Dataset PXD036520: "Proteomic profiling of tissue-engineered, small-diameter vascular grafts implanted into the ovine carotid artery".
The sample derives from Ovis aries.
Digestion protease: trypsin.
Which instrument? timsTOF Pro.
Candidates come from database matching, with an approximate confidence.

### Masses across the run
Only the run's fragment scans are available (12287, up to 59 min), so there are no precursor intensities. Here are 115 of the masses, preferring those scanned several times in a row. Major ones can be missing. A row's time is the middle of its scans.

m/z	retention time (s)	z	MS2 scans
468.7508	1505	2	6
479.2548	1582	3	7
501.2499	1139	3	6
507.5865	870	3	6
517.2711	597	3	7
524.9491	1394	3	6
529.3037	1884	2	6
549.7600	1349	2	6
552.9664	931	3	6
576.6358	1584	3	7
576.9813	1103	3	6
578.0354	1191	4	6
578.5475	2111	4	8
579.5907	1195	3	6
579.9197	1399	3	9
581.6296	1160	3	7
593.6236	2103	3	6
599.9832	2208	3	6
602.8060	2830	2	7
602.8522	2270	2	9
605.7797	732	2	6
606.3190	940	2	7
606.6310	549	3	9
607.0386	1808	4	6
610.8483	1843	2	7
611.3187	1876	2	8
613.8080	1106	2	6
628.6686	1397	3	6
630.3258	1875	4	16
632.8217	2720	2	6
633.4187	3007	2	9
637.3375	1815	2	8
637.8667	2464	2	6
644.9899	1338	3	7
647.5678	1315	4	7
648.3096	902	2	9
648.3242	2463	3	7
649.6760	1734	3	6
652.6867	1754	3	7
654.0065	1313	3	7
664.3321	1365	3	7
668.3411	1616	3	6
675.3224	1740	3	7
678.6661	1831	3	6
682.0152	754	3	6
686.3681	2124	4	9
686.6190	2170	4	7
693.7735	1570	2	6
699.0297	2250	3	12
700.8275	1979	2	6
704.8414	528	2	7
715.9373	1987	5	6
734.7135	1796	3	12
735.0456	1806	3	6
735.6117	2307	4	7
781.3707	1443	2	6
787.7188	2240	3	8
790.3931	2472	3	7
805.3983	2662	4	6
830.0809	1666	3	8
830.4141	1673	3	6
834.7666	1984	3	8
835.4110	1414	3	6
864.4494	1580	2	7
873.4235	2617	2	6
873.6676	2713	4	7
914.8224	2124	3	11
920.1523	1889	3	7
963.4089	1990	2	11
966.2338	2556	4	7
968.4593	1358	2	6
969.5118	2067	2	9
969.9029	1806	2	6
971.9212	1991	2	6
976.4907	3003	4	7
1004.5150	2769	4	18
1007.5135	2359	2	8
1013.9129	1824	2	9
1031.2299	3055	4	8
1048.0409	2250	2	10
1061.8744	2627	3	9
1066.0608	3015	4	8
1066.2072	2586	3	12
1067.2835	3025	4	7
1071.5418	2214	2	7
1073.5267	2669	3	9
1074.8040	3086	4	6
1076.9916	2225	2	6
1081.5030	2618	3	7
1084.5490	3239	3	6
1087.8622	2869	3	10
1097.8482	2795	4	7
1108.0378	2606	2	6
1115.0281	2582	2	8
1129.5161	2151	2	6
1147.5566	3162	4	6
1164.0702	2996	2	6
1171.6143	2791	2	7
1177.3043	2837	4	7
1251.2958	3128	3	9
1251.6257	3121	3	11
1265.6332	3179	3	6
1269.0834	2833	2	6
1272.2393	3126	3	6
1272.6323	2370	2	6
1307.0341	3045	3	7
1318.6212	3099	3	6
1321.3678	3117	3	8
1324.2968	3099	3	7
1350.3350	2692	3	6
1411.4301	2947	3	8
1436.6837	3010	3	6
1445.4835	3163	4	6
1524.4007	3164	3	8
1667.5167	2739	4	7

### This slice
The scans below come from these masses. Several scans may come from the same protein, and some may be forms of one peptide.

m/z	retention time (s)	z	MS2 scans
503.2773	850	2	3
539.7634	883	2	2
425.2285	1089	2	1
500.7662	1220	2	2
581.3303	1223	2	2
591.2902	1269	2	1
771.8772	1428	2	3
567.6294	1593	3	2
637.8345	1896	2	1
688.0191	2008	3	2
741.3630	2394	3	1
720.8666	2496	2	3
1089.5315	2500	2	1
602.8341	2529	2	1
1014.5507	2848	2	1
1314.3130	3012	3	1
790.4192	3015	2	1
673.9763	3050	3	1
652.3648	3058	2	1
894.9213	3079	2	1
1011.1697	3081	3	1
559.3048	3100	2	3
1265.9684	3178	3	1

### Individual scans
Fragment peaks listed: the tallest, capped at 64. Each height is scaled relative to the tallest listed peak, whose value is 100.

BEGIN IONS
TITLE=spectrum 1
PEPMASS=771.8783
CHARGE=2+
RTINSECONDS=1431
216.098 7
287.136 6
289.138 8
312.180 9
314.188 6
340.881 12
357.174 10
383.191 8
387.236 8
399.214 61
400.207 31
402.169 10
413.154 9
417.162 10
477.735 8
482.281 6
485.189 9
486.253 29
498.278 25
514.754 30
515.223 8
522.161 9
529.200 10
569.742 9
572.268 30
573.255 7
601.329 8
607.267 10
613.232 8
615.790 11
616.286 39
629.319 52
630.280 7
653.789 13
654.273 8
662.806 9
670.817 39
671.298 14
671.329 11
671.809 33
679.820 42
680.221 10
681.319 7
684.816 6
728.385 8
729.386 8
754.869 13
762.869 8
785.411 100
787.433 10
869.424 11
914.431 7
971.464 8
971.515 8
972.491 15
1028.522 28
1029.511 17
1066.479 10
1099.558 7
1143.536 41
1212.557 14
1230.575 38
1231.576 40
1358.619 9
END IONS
Candidates: {"LAQSN[Deamidated]GWGVMVSHR": "99%"}
Annotated peaks:
216.098: internal-QS
287.136: internal-AQS
312.180: y2
383.191: b4-NH3
399.214: y3
477.735: y8-NH3 2+
486.253: y8 2+
498.278: y4
514.754: y9 2+
572.268: b6
607.267: y11-NH3 2+
615.790: y11 2+
629.319: y5
670.817: y12-H2O 2+
671.298: y12-NH3 2+
679.820: y12 2+
684.816: b13 2+
728.385: y6
762.869: precursor-H2O 2+
785.411: y7
914.431: b9
1028.522: y9
1143.536: y10
1212.557: y11-H2O
1230.575: y11
1231.576: b12
1358.619: y12

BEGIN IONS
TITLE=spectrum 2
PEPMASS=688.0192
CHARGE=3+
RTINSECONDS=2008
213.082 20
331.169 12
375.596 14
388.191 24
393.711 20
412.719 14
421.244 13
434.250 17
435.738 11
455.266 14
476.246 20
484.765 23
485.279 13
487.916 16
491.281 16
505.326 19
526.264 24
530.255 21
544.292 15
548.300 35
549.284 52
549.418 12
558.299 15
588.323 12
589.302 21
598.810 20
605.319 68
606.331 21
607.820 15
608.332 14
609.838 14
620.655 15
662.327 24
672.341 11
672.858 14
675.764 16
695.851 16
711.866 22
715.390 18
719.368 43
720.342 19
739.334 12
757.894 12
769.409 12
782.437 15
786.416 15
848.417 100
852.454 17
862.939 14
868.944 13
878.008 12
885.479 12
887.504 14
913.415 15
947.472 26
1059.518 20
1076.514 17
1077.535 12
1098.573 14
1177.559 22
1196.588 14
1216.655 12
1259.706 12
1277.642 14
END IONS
Candidates: {"QKGPDFLVTEVENGGSLGSK": "99%"}
Annotated peaks:
393.711: b7 2+
484.765: b9-H2O 2+
491.281: y5
526.264: b5
530.255: y11-NH3 2+
548.300: y6
549.284: b10-H2O 2+
558.299: b10 2+
598.810: b11-H2O 2+
605.319: y7
607.820: b11 2+
672.341: b12 2+
719.368: y8
786.416: b7
848.417: y9
885.479: b8
947.472: y10
1076.514: y11
1177.559: y12

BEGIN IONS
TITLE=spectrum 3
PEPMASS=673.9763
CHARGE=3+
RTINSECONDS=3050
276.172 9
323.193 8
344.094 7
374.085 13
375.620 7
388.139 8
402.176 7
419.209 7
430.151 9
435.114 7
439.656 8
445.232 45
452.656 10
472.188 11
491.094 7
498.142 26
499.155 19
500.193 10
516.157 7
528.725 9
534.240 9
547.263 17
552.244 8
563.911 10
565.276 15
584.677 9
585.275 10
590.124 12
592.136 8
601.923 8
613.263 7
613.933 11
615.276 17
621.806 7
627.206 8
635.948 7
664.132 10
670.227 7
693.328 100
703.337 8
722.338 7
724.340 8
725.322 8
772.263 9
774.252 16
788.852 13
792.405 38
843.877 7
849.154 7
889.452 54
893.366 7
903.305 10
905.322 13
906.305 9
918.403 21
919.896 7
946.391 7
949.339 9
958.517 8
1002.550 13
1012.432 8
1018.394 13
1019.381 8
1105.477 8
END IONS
Candidates: {"LAM[Oxidation]QEFMILPVGAENFR + a calcium ion in place of two protons (+37.947 Da) (site open)": "70%", "LAMQEFM[Oxidation]ILPVGAENFR with a calcium ion in place of two protons (+37.947 Da); the site is not settled": "20%"}
The fragments leave the site open.
Annotated peaks, assuming the first:
419.209: y3-NH3
445.232: y8 2+
547.263: y4-H2O
565.276: y4
627.206: b5
693.328: y6
792.405: y7
889.452: y8
905.322: b7
918.403: y15 2+
1002.550: y9
1018.394: b8

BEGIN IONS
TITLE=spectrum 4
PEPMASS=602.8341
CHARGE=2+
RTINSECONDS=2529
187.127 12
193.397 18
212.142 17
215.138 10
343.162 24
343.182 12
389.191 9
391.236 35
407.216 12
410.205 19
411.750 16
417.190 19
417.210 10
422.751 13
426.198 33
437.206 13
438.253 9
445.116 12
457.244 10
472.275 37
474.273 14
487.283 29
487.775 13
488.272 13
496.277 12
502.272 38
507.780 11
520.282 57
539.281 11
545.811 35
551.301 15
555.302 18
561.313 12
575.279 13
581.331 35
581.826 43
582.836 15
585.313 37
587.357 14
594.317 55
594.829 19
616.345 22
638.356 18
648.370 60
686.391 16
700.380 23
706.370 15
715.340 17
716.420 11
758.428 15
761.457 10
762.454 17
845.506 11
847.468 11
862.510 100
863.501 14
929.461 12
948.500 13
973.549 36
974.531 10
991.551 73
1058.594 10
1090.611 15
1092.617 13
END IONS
Candidates: {"[Carbamyl]-AVETLKEMIK": "85%"}
Annotated peaks:
215.138: internal-TL
343.162: b3
391.236: y3
422.751: y7-H2O 2+
426.198: b4-H2O
472.275: internal-ETLK
487.775: y8-NH3 2+
488.272: y8-NH3 2+ isotope
496.277: y8 2+
502.272: y4-H2O
520.282: y4
539.281: b5-H2O
545.811: y9 2+
594.317: precursor-NH3 2+
648.370: y5
761.457: y6
862.510: y7
973.549: y8-H2O
974.531: y8-NH3
991.551: y8
1090.611: y9

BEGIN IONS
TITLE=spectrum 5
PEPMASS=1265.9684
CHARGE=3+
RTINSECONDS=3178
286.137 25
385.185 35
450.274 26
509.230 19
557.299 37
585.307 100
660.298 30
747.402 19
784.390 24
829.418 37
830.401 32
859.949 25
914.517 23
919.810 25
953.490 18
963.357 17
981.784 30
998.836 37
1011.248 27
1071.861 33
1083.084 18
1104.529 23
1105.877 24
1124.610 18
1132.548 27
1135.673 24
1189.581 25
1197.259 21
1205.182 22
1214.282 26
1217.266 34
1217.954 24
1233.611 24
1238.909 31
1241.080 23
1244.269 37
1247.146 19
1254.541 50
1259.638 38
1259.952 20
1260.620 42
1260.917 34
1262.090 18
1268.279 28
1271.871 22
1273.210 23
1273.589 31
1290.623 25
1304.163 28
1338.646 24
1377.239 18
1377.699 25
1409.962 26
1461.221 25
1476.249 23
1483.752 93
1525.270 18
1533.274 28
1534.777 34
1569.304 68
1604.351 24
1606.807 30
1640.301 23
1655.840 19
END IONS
Candidates: unassigned

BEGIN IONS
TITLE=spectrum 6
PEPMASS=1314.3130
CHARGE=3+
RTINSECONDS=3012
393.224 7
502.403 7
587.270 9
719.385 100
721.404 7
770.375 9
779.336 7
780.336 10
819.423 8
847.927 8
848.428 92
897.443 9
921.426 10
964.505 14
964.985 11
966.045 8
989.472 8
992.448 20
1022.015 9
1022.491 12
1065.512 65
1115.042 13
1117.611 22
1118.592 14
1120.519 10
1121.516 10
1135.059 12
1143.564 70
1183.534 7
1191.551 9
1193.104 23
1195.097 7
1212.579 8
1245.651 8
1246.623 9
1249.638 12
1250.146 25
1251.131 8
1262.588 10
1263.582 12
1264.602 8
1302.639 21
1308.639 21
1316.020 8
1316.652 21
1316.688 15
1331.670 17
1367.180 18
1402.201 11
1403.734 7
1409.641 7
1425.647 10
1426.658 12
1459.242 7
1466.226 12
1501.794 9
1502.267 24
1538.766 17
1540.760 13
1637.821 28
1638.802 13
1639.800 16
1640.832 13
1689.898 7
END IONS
Candidates: {"VEPIPWNQAEGDLTPDEVVSLVSQGLQ[Deamidated]EGERDFGVK isolated at M+2": "30%", "VEPIPWNQAEGDLTPDEVVSLVSQ[Deamidated]GLQEGERDFGVK isolated at M+2": "25%"}
Annotated peaks, assuming the first:
721.404: y6
964.505: b8
1195.097: y22 2+

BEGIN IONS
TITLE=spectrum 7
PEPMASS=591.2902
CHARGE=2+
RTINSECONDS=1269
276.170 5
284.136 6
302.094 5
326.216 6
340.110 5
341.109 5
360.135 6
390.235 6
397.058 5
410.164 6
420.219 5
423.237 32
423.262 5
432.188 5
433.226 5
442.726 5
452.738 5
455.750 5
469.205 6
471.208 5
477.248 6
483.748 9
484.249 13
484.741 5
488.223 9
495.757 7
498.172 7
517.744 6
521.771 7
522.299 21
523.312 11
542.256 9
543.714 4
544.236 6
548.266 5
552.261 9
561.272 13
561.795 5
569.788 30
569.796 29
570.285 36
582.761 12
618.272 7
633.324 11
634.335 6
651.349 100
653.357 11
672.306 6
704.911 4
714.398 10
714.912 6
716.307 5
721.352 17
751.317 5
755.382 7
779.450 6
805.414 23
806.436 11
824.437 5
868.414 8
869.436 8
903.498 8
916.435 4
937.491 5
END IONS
Candidates: {"GGNMK[Carbamyl]EVFTR": "65%", "[Carbamyl]-GGNMKEVFTR": "25%"}
The fragments leave the site open.
Annotated peaks, assuming the first:
276.170: y2
360.135: b4
423.237: y3
477.248: y7 2+
651.349: y5

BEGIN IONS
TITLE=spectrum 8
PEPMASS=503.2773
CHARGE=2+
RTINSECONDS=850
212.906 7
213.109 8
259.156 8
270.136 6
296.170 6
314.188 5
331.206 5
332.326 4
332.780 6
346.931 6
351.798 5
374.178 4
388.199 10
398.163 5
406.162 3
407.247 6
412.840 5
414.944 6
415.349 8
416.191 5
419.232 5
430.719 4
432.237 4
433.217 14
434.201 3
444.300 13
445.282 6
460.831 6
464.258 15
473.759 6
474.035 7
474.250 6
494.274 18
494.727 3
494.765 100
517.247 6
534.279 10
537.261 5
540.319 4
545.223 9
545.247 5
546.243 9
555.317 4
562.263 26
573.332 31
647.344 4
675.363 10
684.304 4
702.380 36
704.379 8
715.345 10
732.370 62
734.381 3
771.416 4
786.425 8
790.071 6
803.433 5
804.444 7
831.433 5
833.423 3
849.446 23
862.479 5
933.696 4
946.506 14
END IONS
Candidates: {"RFEELGVR": "99%"}
Annotated peaks:
314.188: y3-NH3
331.206: y3
406.162: internal-FEE
416.191: b3-NH3
433.217: b3
444.300: y4
494.274: precursor-H2O 2+
494.765: precursor-NH3 2+
555.317: y5-H2O
562.263: b4
573.332: y5
702.380: y6
715.345: b6-NH3
732.370: b6
831.433: b7
849.446: y7

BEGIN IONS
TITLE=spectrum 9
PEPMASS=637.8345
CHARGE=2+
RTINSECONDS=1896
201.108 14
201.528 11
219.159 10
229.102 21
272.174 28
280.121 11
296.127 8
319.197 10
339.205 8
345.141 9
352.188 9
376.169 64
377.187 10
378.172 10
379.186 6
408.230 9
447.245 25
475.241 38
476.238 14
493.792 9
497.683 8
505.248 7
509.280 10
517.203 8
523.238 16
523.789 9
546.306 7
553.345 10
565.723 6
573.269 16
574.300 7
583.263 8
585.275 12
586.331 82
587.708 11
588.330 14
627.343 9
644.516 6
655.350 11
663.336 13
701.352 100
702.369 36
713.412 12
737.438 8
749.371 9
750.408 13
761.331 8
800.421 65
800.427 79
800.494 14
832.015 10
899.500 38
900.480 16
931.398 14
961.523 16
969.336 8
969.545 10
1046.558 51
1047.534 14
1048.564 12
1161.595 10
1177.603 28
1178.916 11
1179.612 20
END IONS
Candidates: {"PMFVVN[Deamidated]TNVPR": "98%"}
Annotated peaks:
201.108: a2
229.102: b2
272.174: y2
376.169: b3
447.245: a4
475.241: b4
523.789: y9 2+
574.300: b5
586.331: y5
701.352: y6
800.427: y7
899.500: y8
1046.558: y9
1177.603: y10

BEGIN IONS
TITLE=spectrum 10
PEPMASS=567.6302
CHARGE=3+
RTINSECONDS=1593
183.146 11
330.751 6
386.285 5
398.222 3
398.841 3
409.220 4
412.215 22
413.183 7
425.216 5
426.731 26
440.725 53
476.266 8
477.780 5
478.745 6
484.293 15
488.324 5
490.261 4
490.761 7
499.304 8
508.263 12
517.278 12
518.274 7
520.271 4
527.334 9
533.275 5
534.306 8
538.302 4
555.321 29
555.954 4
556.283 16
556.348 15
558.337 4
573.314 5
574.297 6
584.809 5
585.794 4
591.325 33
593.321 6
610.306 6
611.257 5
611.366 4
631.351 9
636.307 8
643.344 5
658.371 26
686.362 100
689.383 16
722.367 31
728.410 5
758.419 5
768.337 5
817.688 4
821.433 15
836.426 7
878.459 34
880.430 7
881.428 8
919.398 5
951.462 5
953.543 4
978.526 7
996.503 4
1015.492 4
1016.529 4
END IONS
Candidates: {"IRVDAMHGVMGPYVR": "99%"}
Annotated peaks:
412.215: b7 2+
440.725: b8 2+
484.293: b4
490.261: b9 2+
508.263: y9 2+
517.278: y4-NH3
534.306: y4
538.302: b5-NH3
555.321: b5
574.297: y5-NH3
591.325: y5
658.371: a6
686.362: b6
722.367: y6
821.433: y7
878.459: y8
880.430: b8
881.428: b8 isotope

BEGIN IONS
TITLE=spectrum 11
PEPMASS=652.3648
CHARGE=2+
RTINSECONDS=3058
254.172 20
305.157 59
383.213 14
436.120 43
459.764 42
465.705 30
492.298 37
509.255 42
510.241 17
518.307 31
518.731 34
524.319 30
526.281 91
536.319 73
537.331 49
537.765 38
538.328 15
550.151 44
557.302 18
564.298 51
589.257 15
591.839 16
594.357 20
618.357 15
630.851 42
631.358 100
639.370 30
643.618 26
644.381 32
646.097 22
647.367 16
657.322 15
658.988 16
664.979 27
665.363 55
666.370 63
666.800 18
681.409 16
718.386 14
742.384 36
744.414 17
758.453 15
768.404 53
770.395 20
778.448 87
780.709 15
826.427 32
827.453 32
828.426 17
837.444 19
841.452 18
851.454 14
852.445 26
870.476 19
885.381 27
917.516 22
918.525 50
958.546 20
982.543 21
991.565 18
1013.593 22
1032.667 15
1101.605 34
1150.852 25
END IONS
Candidates: {"C[Pyro-carbamidomethyl]LIRLETLFR": "75%"}
Annotated peaks:
305.157: y2-NH3
509.255: b4-NH3
518.307: y4-H2O
524.319: y8 2+
526.281: b4
536.319: y4
639.370: b5
665.363: y5
768.404: b6
778.448: y6
851.454: b7-H2O
917.516: y7-NH3
982.543: b8

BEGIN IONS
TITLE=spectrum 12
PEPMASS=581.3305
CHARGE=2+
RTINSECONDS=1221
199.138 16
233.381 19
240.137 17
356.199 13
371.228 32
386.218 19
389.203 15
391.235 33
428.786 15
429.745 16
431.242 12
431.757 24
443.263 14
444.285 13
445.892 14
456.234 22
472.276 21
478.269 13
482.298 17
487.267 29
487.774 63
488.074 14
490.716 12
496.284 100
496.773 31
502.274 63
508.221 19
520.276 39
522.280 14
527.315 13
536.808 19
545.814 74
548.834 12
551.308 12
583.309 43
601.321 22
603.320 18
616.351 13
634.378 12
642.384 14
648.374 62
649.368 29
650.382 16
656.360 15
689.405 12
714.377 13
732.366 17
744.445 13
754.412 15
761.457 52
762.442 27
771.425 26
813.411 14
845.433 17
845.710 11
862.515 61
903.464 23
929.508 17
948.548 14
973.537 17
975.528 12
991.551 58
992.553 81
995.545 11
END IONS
Relative to scan 4, this peptide measures about 43.01 Da lighter. The peaks in common include that scan's y3, y4, y5, y6, y7, y8, y8 2+ and y9 2+.
Candidates: {"AVETLKEMIK": "99%"}
Annotated peaks:
371.228: internal-LKE
386.218: b7 2+
391.235: y3
431.757: y7 2+
472.276: internal-ETLK
487.267: y8-H2O 2+
487.774: y8-NH3 2+
496.284: y8 2+
502.274: y4-H2O
520.276: y4
536.808: y9-H2O 2+
545.814: y9 2+
642.384: b6
648.374: y5
744.445: y6-NH3
754.412: b7-NH3
761.457: y6
771.425: b7
862.515: y7
973.537: y8-H2O
991.551: y8

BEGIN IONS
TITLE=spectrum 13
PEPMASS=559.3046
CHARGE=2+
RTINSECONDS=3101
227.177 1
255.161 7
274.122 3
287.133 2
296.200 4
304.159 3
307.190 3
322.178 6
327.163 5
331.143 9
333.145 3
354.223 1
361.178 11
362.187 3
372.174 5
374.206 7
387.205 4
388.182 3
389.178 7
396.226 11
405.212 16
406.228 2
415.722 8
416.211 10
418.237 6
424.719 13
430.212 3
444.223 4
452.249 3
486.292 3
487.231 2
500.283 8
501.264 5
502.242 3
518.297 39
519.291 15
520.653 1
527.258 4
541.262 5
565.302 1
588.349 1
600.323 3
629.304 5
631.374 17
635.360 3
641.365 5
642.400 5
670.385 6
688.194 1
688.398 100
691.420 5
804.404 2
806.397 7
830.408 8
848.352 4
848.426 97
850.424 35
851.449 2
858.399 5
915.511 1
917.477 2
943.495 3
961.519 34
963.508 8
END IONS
Candidates: {"[Carbamyl]-LLC[Carbamidomethyl]GLLTER": "90%"}
Annotated peaks:
227.177: internal-LL
274.122: internal-LC[Carbamidomethyl]
287.133: y2-NH3
304.159: y2
307.190: y5-H2O 2+
331.143: internal-LC[Carbamidomethyl]G
387.205: y3-H2O
388.182: y3-NH3
405.212: y3
416.211: y7-NH3 2+
424.719: y7 2+
430.212: b3
487.231: b4
500.283: y4-H2O
501.264: y4-NH3
518.297: y4
600.323: b5
631.374: y5
670.385: y6-H2O
688.398: y6
830.408: y7-H2O
848.426: y7
943.495: b8
961.519: y8

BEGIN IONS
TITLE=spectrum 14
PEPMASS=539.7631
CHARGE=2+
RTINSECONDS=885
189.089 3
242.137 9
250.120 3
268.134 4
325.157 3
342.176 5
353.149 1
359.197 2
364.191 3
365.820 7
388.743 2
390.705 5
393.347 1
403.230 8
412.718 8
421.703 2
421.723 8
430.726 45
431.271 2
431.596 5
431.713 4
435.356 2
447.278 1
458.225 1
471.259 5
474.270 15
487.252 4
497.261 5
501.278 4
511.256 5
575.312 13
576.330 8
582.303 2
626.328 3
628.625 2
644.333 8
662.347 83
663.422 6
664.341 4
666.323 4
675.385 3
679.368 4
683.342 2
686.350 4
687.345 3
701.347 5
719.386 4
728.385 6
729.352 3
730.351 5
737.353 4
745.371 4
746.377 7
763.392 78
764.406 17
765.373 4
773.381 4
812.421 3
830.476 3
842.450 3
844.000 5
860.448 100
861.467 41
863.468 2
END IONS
Candidates: {"SMPTSTALDR": "99%"}
Annotated peaks:
189.089: internal-TS
403.230: y3
421.723: y8-H2O 2+
430.726: y8 2+
458.225: internal-PTSTA
474.270: y4
575.312: y5
644.333: y6-H2O
662.347: y6
745.371: y7-H2O
746.377: y7-NH3
763.392: y7
842.450: y8-H2O
860.448: y8

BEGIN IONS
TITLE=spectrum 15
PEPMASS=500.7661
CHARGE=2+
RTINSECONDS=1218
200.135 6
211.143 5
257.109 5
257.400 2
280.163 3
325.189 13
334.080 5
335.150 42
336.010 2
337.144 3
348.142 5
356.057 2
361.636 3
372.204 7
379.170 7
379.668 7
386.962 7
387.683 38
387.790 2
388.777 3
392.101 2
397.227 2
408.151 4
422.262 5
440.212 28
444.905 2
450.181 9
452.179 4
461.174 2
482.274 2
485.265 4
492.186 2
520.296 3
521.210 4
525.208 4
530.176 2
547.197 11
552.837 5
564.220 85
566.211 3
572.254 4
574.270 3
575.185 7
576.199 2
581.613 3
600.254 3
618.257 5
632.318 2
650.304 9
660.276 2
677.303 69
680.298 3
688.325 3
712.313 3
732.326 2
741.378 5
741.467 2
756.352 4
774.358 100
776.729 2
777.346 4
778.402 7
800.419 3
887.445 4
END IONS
Candidates: {"LLPLNDC[Carbamidomethyl]R": "99%"}
Annotated peaks:
211.143: internal-LP
325.189: internal-PLN
335.150: y2
379.170: y6-NH3 2+
387.683: y6 2+
440.212: internal-PLND
450.181: y3
547.197: y4-NH3
564.220: y4
660.276: y5-NH3
677.303: y5
756.352: y6-H2O
774.358: y6
887.445: y7

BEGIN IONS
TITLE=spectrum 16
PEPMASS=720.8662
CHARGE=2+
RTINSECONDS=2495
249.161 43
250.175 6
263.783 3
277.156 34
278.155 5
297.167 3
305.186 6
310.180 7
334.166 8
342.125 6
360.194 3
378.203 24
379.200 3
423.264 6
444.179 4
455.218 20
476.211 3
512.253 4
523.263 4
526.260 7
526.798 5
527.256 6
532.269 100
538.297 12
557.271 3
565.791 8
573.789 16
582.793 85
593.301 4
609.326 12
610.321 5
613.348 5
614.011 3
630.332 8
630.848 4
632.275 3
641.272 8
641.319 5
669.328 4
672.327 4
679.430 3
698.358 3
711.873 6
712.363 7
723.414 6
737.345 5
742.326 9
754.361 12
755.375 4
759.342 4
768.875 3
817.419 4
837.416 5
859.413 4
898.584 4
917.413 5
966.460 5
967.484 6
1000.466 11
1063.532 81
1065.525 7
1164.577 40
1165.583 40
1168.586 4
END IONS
Candidates: {"YITPDELADLYK": "99%"}
Annotated peaks:
249.161: a2
277.156: b2
310.180: y2
360.194: b3-H2O
378.203: b3
423.264: y3
455.218: internal-PDEL
523.263: y9-H2O 2+
532.269: y9 2+
538.297: y4
573.789: y10-H2O 2+
582.793: y10 2+
609.326: y5
630.332: y11-H2O 2+
711.873: precursor-H2O 2+
712.363: precursor-NH3 2+
1000.466: b9-H2O
1063.532: y9
1164.577: y10
1165.583: y10 isotope

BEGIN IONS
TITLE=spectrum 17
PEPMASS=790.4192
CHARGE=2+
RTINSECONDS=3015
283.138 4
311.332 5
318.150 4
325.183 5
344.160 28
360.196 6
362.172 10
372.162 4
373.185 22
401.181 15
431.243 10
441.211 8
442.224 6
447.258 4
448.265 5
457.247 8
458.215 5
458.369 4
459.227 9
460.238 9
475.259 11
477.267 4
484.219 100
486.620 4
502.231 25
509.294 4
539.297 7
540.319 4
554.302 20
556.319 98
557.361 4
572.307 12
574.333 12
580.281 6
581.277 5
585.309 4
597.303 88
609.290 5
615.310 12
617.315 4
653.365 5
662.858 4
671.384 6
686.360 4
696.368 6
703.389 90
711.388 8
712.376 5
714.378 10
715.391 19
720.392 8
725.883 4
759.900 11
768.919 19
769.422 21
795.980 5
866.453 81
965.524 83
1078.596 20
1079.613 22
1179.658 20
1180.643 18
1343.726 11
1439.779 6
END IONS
Candidates: {"[Carbamyl]-PPYTIVYFPVQGR": "90%"}
Annotated peaks:
344.160: internal-PYT-H2O
360.196: y3
362.172: internal-PYT
373.185: a3
401.181: b3
475.259: internal-PYTI
484.219: b4-H2O
502.231: b4
539.297: y5-NH3
556.319: y5
597.303: b5-H2O
615.310: b5
662.858: y11-H2O 2+
686.360: y6-NH3
696.368: b6-H2O
703.389: y6
711.388: y12-H2O 2+
714.378: b6
720.392: y12 2+
866.453: y7
965.524: y8
1078.596: y9
1179.658: y10
1439.779: y12

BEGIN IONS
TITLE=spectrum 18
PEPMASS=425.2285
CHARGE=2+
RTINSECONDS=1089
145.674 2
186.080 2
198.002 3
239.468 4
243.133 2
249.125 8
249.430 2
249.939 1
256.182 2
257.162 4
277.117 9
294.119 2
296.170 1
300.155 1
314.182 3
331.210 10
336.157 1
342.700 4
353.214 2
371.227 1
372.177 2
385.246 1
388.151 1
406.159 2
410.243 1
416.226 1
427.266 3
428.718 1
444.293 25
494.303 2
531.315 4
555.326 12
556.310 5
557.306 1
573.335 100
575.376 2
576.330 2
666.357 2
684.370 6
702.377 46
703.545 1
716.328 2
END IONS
Against scan 8, this peptide measures about 156.10 Da lighter. Recurring here: that scan's y3, y4, y5 and y6. Shifted by that mass: that scan's b3 to 277.117 (b2 here), b4 to 406.159 (b3 here).
Candidates: {"FEELGVR": "99%"}
Annotated peaks:
243.133: internal-EL
249.125: a2
257.162: y2-NH3
277.117: b2
300.155: internal-ELG
314.182: y3-NH3
331.210: y3
372.177: internal-EEL
388.151: b3-H2O
406.159: b3
416.226: precursor-H2O 2+
427.266: y4-NH3
444.293: y4
555.326: y5-H2O
556.310: y5-NH3
573.335: y5
684.370: y6-H2O
702.377: y6

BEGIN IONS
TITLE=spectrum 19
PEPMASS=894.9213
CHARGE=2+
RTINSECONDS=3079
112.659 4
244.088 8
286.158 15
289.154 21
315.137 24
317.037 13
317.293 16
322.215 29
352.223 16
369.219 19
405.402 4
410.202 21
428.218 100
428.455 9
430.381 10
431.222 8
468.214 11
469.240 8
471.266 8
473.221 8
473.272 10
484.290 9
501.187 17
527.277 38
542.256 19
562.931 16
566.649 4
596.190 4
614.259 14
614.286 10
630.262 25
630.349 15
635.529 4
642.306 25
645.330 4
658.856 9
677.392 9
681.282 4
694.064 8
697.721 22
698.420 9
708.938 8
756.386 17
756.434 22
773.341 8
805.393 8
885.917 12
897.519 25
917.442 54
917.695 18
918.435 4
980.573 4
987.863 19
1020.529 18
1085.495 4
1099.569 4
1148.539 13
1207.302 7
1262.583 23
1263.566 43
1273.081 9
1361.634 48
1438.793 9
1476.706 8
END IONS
Candidates: no peptide assigned

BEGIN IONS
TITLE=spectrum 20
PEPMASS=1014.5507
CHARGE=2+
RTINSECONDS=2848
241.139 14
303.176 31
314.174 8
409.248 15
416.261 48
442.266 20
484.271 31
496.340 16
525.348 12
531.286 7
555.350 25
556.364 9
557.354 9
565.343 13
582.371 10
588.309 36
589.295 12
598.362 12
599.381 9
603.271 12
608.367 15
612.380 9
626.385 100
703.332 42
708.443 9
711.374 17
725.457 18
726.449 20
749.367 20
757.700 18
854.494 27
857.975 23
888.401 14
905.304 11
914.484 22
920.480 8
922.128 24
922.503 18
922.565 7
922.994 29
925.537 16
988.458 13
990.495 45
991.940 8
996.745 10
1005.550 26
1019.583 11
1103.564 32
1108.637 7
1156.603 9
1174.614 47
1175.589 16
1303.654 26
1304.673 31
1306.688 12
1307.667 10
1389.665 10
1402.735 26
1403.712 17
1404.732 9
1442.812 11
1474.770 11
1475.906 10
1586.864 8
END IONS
Candidates: {"AIEKLAVEALSSLDGDLAGR": "99%"}
Annotated peaks:
303.176: y3
314.174: b3
416.261: y4
442.266: b4
531.286: y5
555.350: b5
588.309: y6
608.367: b6-H2O
626.385: b6
703.332: y7
708.443: b7-NH3
725.457: b7
854.494: b8
857.975: y17 2+
922.503: y18 2+
925.537: b9
990.495: y10
1005.550: precursor-H2O 2+
1103.564: y11
1108.637: b11-NH3
1156.603: y12-H2O
1174.614: y12
1303.654: y13
1402.735: y14
1586.864: y16

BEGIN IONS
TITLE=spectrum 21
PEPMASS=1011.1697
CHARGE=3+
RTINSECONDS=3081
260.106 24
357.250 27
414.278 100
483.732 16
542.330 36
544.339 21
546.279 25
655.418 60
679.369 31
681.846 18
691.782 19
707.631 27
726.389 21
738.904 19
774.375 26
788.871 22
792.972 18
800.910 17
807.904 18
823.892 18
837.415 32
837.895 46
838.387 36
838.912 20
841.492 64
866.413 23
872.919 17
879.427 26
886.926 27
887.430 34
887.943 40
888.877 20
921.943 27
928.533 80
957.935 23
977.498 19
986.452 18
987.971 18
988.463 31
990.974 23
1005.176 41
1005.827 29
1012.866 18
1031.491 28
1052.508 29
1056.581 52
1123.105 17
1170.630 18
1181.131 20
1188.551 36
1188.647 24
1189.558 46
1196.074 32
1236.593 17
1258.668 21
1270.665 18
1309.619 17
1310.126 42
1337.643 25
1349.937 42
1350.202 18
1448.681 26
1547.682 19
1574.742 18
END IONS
Candidates: {"MLLADQ[Deamidated]DQSWKEEVVAMQSWLQGPLK": "40%", "MLLADQDQ[Deamidated]SWKEEVVAMQSWLQGPLK": "35%", "MLLADQDQSWKEEVVAMQSWLQGPLK isolated at M+1": "5%"}
Annotated peaks, assuming the first:
357.250: y3
414.278: y4
542.330: y5
655.418: y6
679.369: y12 2+
837.895: b14 2+
841.492: y7
887.430: b15 2+
928.533: y8
988.463: b17 2+
1005.176: precursor-H2O 3+
1052.508: b18 2+
1056.581: y9
1236.593: b21-H2O 2+
1258.668: y11
1309.619: b22 2+
1310.126: b22 2+ isotope
1337.643: y23 2+

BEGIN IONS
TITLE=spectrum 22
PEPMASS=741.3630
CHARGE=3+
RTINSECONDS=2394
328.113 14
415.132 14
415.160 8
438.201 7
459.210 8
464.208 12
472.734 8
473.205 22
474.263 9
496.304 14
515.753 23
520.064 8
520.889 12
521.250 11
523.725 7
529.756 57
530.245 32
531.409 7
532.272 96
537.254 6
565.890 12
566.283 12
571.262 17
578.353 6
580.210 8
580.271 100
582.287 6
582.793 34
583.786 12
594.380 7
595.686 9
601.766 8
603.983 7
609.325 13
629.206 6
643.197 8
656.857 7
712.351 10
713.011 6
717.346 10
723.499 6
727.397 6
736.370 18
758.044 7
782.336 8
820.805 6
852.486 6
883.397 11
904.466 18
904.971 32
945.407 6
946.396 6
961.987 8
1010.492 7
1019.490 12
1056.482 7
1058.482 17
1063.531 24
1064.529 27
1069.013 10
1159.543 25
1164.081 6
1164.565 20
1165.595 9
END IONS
Against scan 16, the neutral mass is about 781.35 Da heavier. Shared peaks include scan 16's y5, y9, y9 2+, y10 and y10 2+. Shifted by that mass: that scan's b2 to 1058.482 (b9 here), b3 to 1159.543 (b10 here).
Candidates: {"SPDDPNRYITPDELADLYK": "90%"}
Annotated peaks:
328.113: internal-PDD
464.208: b8-H2O 2+
473.205: b8 2+
529.756: b9 2+
532.272: y9 2+
571.262: b10-H2O 2+
580.271: b10 2+
582.793: y10 2+
609.325: y5
712.351: y12-NH3 2+
782.336: b7
904.466: y15 2+
904.971: y15 2+ isotope
945.407: b8
961.987: y16 2+
1010.492: y17-H2O 2+
1019.490: y17 2+
1058.482: b9
1063.531: y9
1064.529: y9 isotope
1159.543: b10
1164.565: y10

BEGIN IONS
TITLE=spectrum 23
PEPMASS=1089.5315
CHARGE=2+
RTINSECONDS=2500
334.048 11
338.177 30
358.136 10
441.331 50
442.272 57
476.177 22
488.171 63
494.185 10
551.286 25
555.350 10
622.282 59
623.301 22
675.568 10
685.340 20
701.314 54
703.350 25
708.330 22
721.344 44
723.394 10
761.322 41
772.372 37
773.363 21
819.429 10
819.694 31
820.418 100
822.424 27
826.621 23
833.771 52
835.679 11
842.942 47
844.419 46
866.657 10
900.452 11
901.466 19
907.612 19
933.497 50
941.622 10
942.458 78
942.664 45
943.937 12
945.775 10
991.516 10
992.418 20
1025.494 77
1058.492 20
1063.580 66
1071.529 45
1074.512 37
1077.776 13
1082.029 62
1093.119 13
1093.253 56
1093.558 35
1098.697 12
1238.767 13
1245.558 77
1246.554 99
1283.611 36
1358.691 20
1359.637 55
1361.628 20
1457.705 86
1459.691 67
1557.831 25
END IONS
Candidates: {"AGYSDKVVIGMDVAASEFYR": "99%"}
Annotated peaks:
338.177: y2
476.177: b5-H2O
494.185: b5
622.282: b6
701.314: y5
703.350: b7-H2O
721.344: b7
772.372: y6
820.418: b8
842.942: y15 2+
900.452: y16 2+
933.497: b9
942.458: y8
1025.494: y18 2+
1245.558: y11
1246.554: y11 isotope
1457.705: y13

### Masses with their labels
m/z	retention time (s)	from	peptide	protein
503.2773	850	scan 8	RFEELGVR	Lactoylglutathione lyase (A0A835ZNC5)
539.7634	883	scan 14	SMPTSTALDR	PGM5
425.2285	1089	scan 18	FEELGVR	Lactoylglutathione lyase (A0A835ZNC5)
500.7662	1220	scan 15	LLPLNDC[Carbamidomethyl]R	Bromodomain adjacent to zinc finger domain protein 1A (A0A835ZWZ5)
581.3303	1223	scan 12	AVETLKEMIK	Pyruvate kinase (A0A836A8U4)
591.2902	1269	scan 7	GGNMK[Carbamyl]EVFTR (site uncertain)	CKB
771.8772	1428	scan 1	LAQSN[Deamidated]GWGVMVSHR	phosphopyruvate hydratase (A0A836A8M8)
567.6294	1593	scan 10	IRVDAMHGVMGPYVR	PGM5
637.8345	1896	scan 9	PMFVVN[Deamidated]TNVPR	MIF
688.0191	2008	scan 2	QKGPDFLVTEVENGGSLGSK	Pyruvate kinase (A0A836A8U4)
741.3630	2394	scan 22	SPDDPNRYITPDELADLYK	phosphopyruvate hydratase (A0A836A8M8)
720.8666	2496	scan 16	YITPDELADLYK	phosphopyruvate hydratase (A0A836A8M8)
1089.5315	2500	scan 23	AGYSDKVVIGMDVAASEFYR	phosphopyruvate hydratase (A0A836A8M8)
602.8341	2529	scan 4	[Carbamyl]-AVETLKEMIK	Pyruvate kinase (A0A836A8U4)
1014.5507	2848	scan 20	AIEKLAVEALSSLDGDLAGR	CKB
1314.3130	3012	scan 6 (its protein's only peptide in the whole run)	VEPIPWNQAEGDLTPDEVVSLVSQGLQ[Deamidated]EGERDFGVK isolated at M+2 (only a guess)	ADA, if the peptide is right (rests on one peptide)
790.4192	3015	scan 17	[Carbamyl]-PPYTIVYFPVQGR	Uncharacterized protein (A0AC11EII5)
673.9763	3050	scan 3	LAM[Oxidation]QEFMILPVGAENFR + a calcium ion in place of two protons (+37.947 Da) (site open) (site uncertain)	phosphopyruvate hydratase (A0A836A8M8)
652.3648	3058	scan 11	C[Pyro-carbamidomethyl]LIRLETLFR (uncertain)	Calpain-2 catalytic subunit (A0A6P3CWW1), if the peptide is right
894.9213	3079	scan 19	unknown	-
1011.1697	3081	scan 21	MLLADQ[Deamidated]DQSWKEEVVAMQSWLQGPLK (only a guess)	Uncharacterized protein (A0AC11EII5), if the peptide is right
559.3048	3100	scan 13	[Carbamyl]-LLC[Carbamidomethyl]GLLTER	MIF
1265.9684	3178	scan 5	unknown	-

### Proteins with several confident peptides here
- Scans 1, 3, 16, 22 and 23: 5 peptides of phosphopyruvate hydratase (JEQ12_003735, A0A836A8M8). These scans cover residues 180-196, 251-270, 280-298 and 376-389 of its 451 residues.
- Scans 2, 4 and 12: 2 peptides of Pyruvate kinase (JEQ12_017855, A0A836A8U4). These scans cover residues 57-66 and 187-206 of its 561 residues.
- Scans 7 and 20: 2 peptides of Creatine kinase B (CKB, A0AC11DGU1). These scans cover residues 208-227 and 298-307 of its 436 residues.
- Scans 8 and 18: 2 peptides of Lactoylglutathione lyase (JEQ12_010327, A0A835ZNC5). These scans cover residues 141-148 of its 794 residues.
- Scans 9 and 13: 2 peptides of Macrophage migration inhibitory factor (MIF, Q1ZZU7). These scans cover residues 2-12 and 79-87 of its 115 residues.
- Scans 10 and 14: 2 peptides of Phosphoglucomutase 5 (PGM5, A0AC11CCT1). These scans cover residues 237-251 and 351-360 of its 579 residues.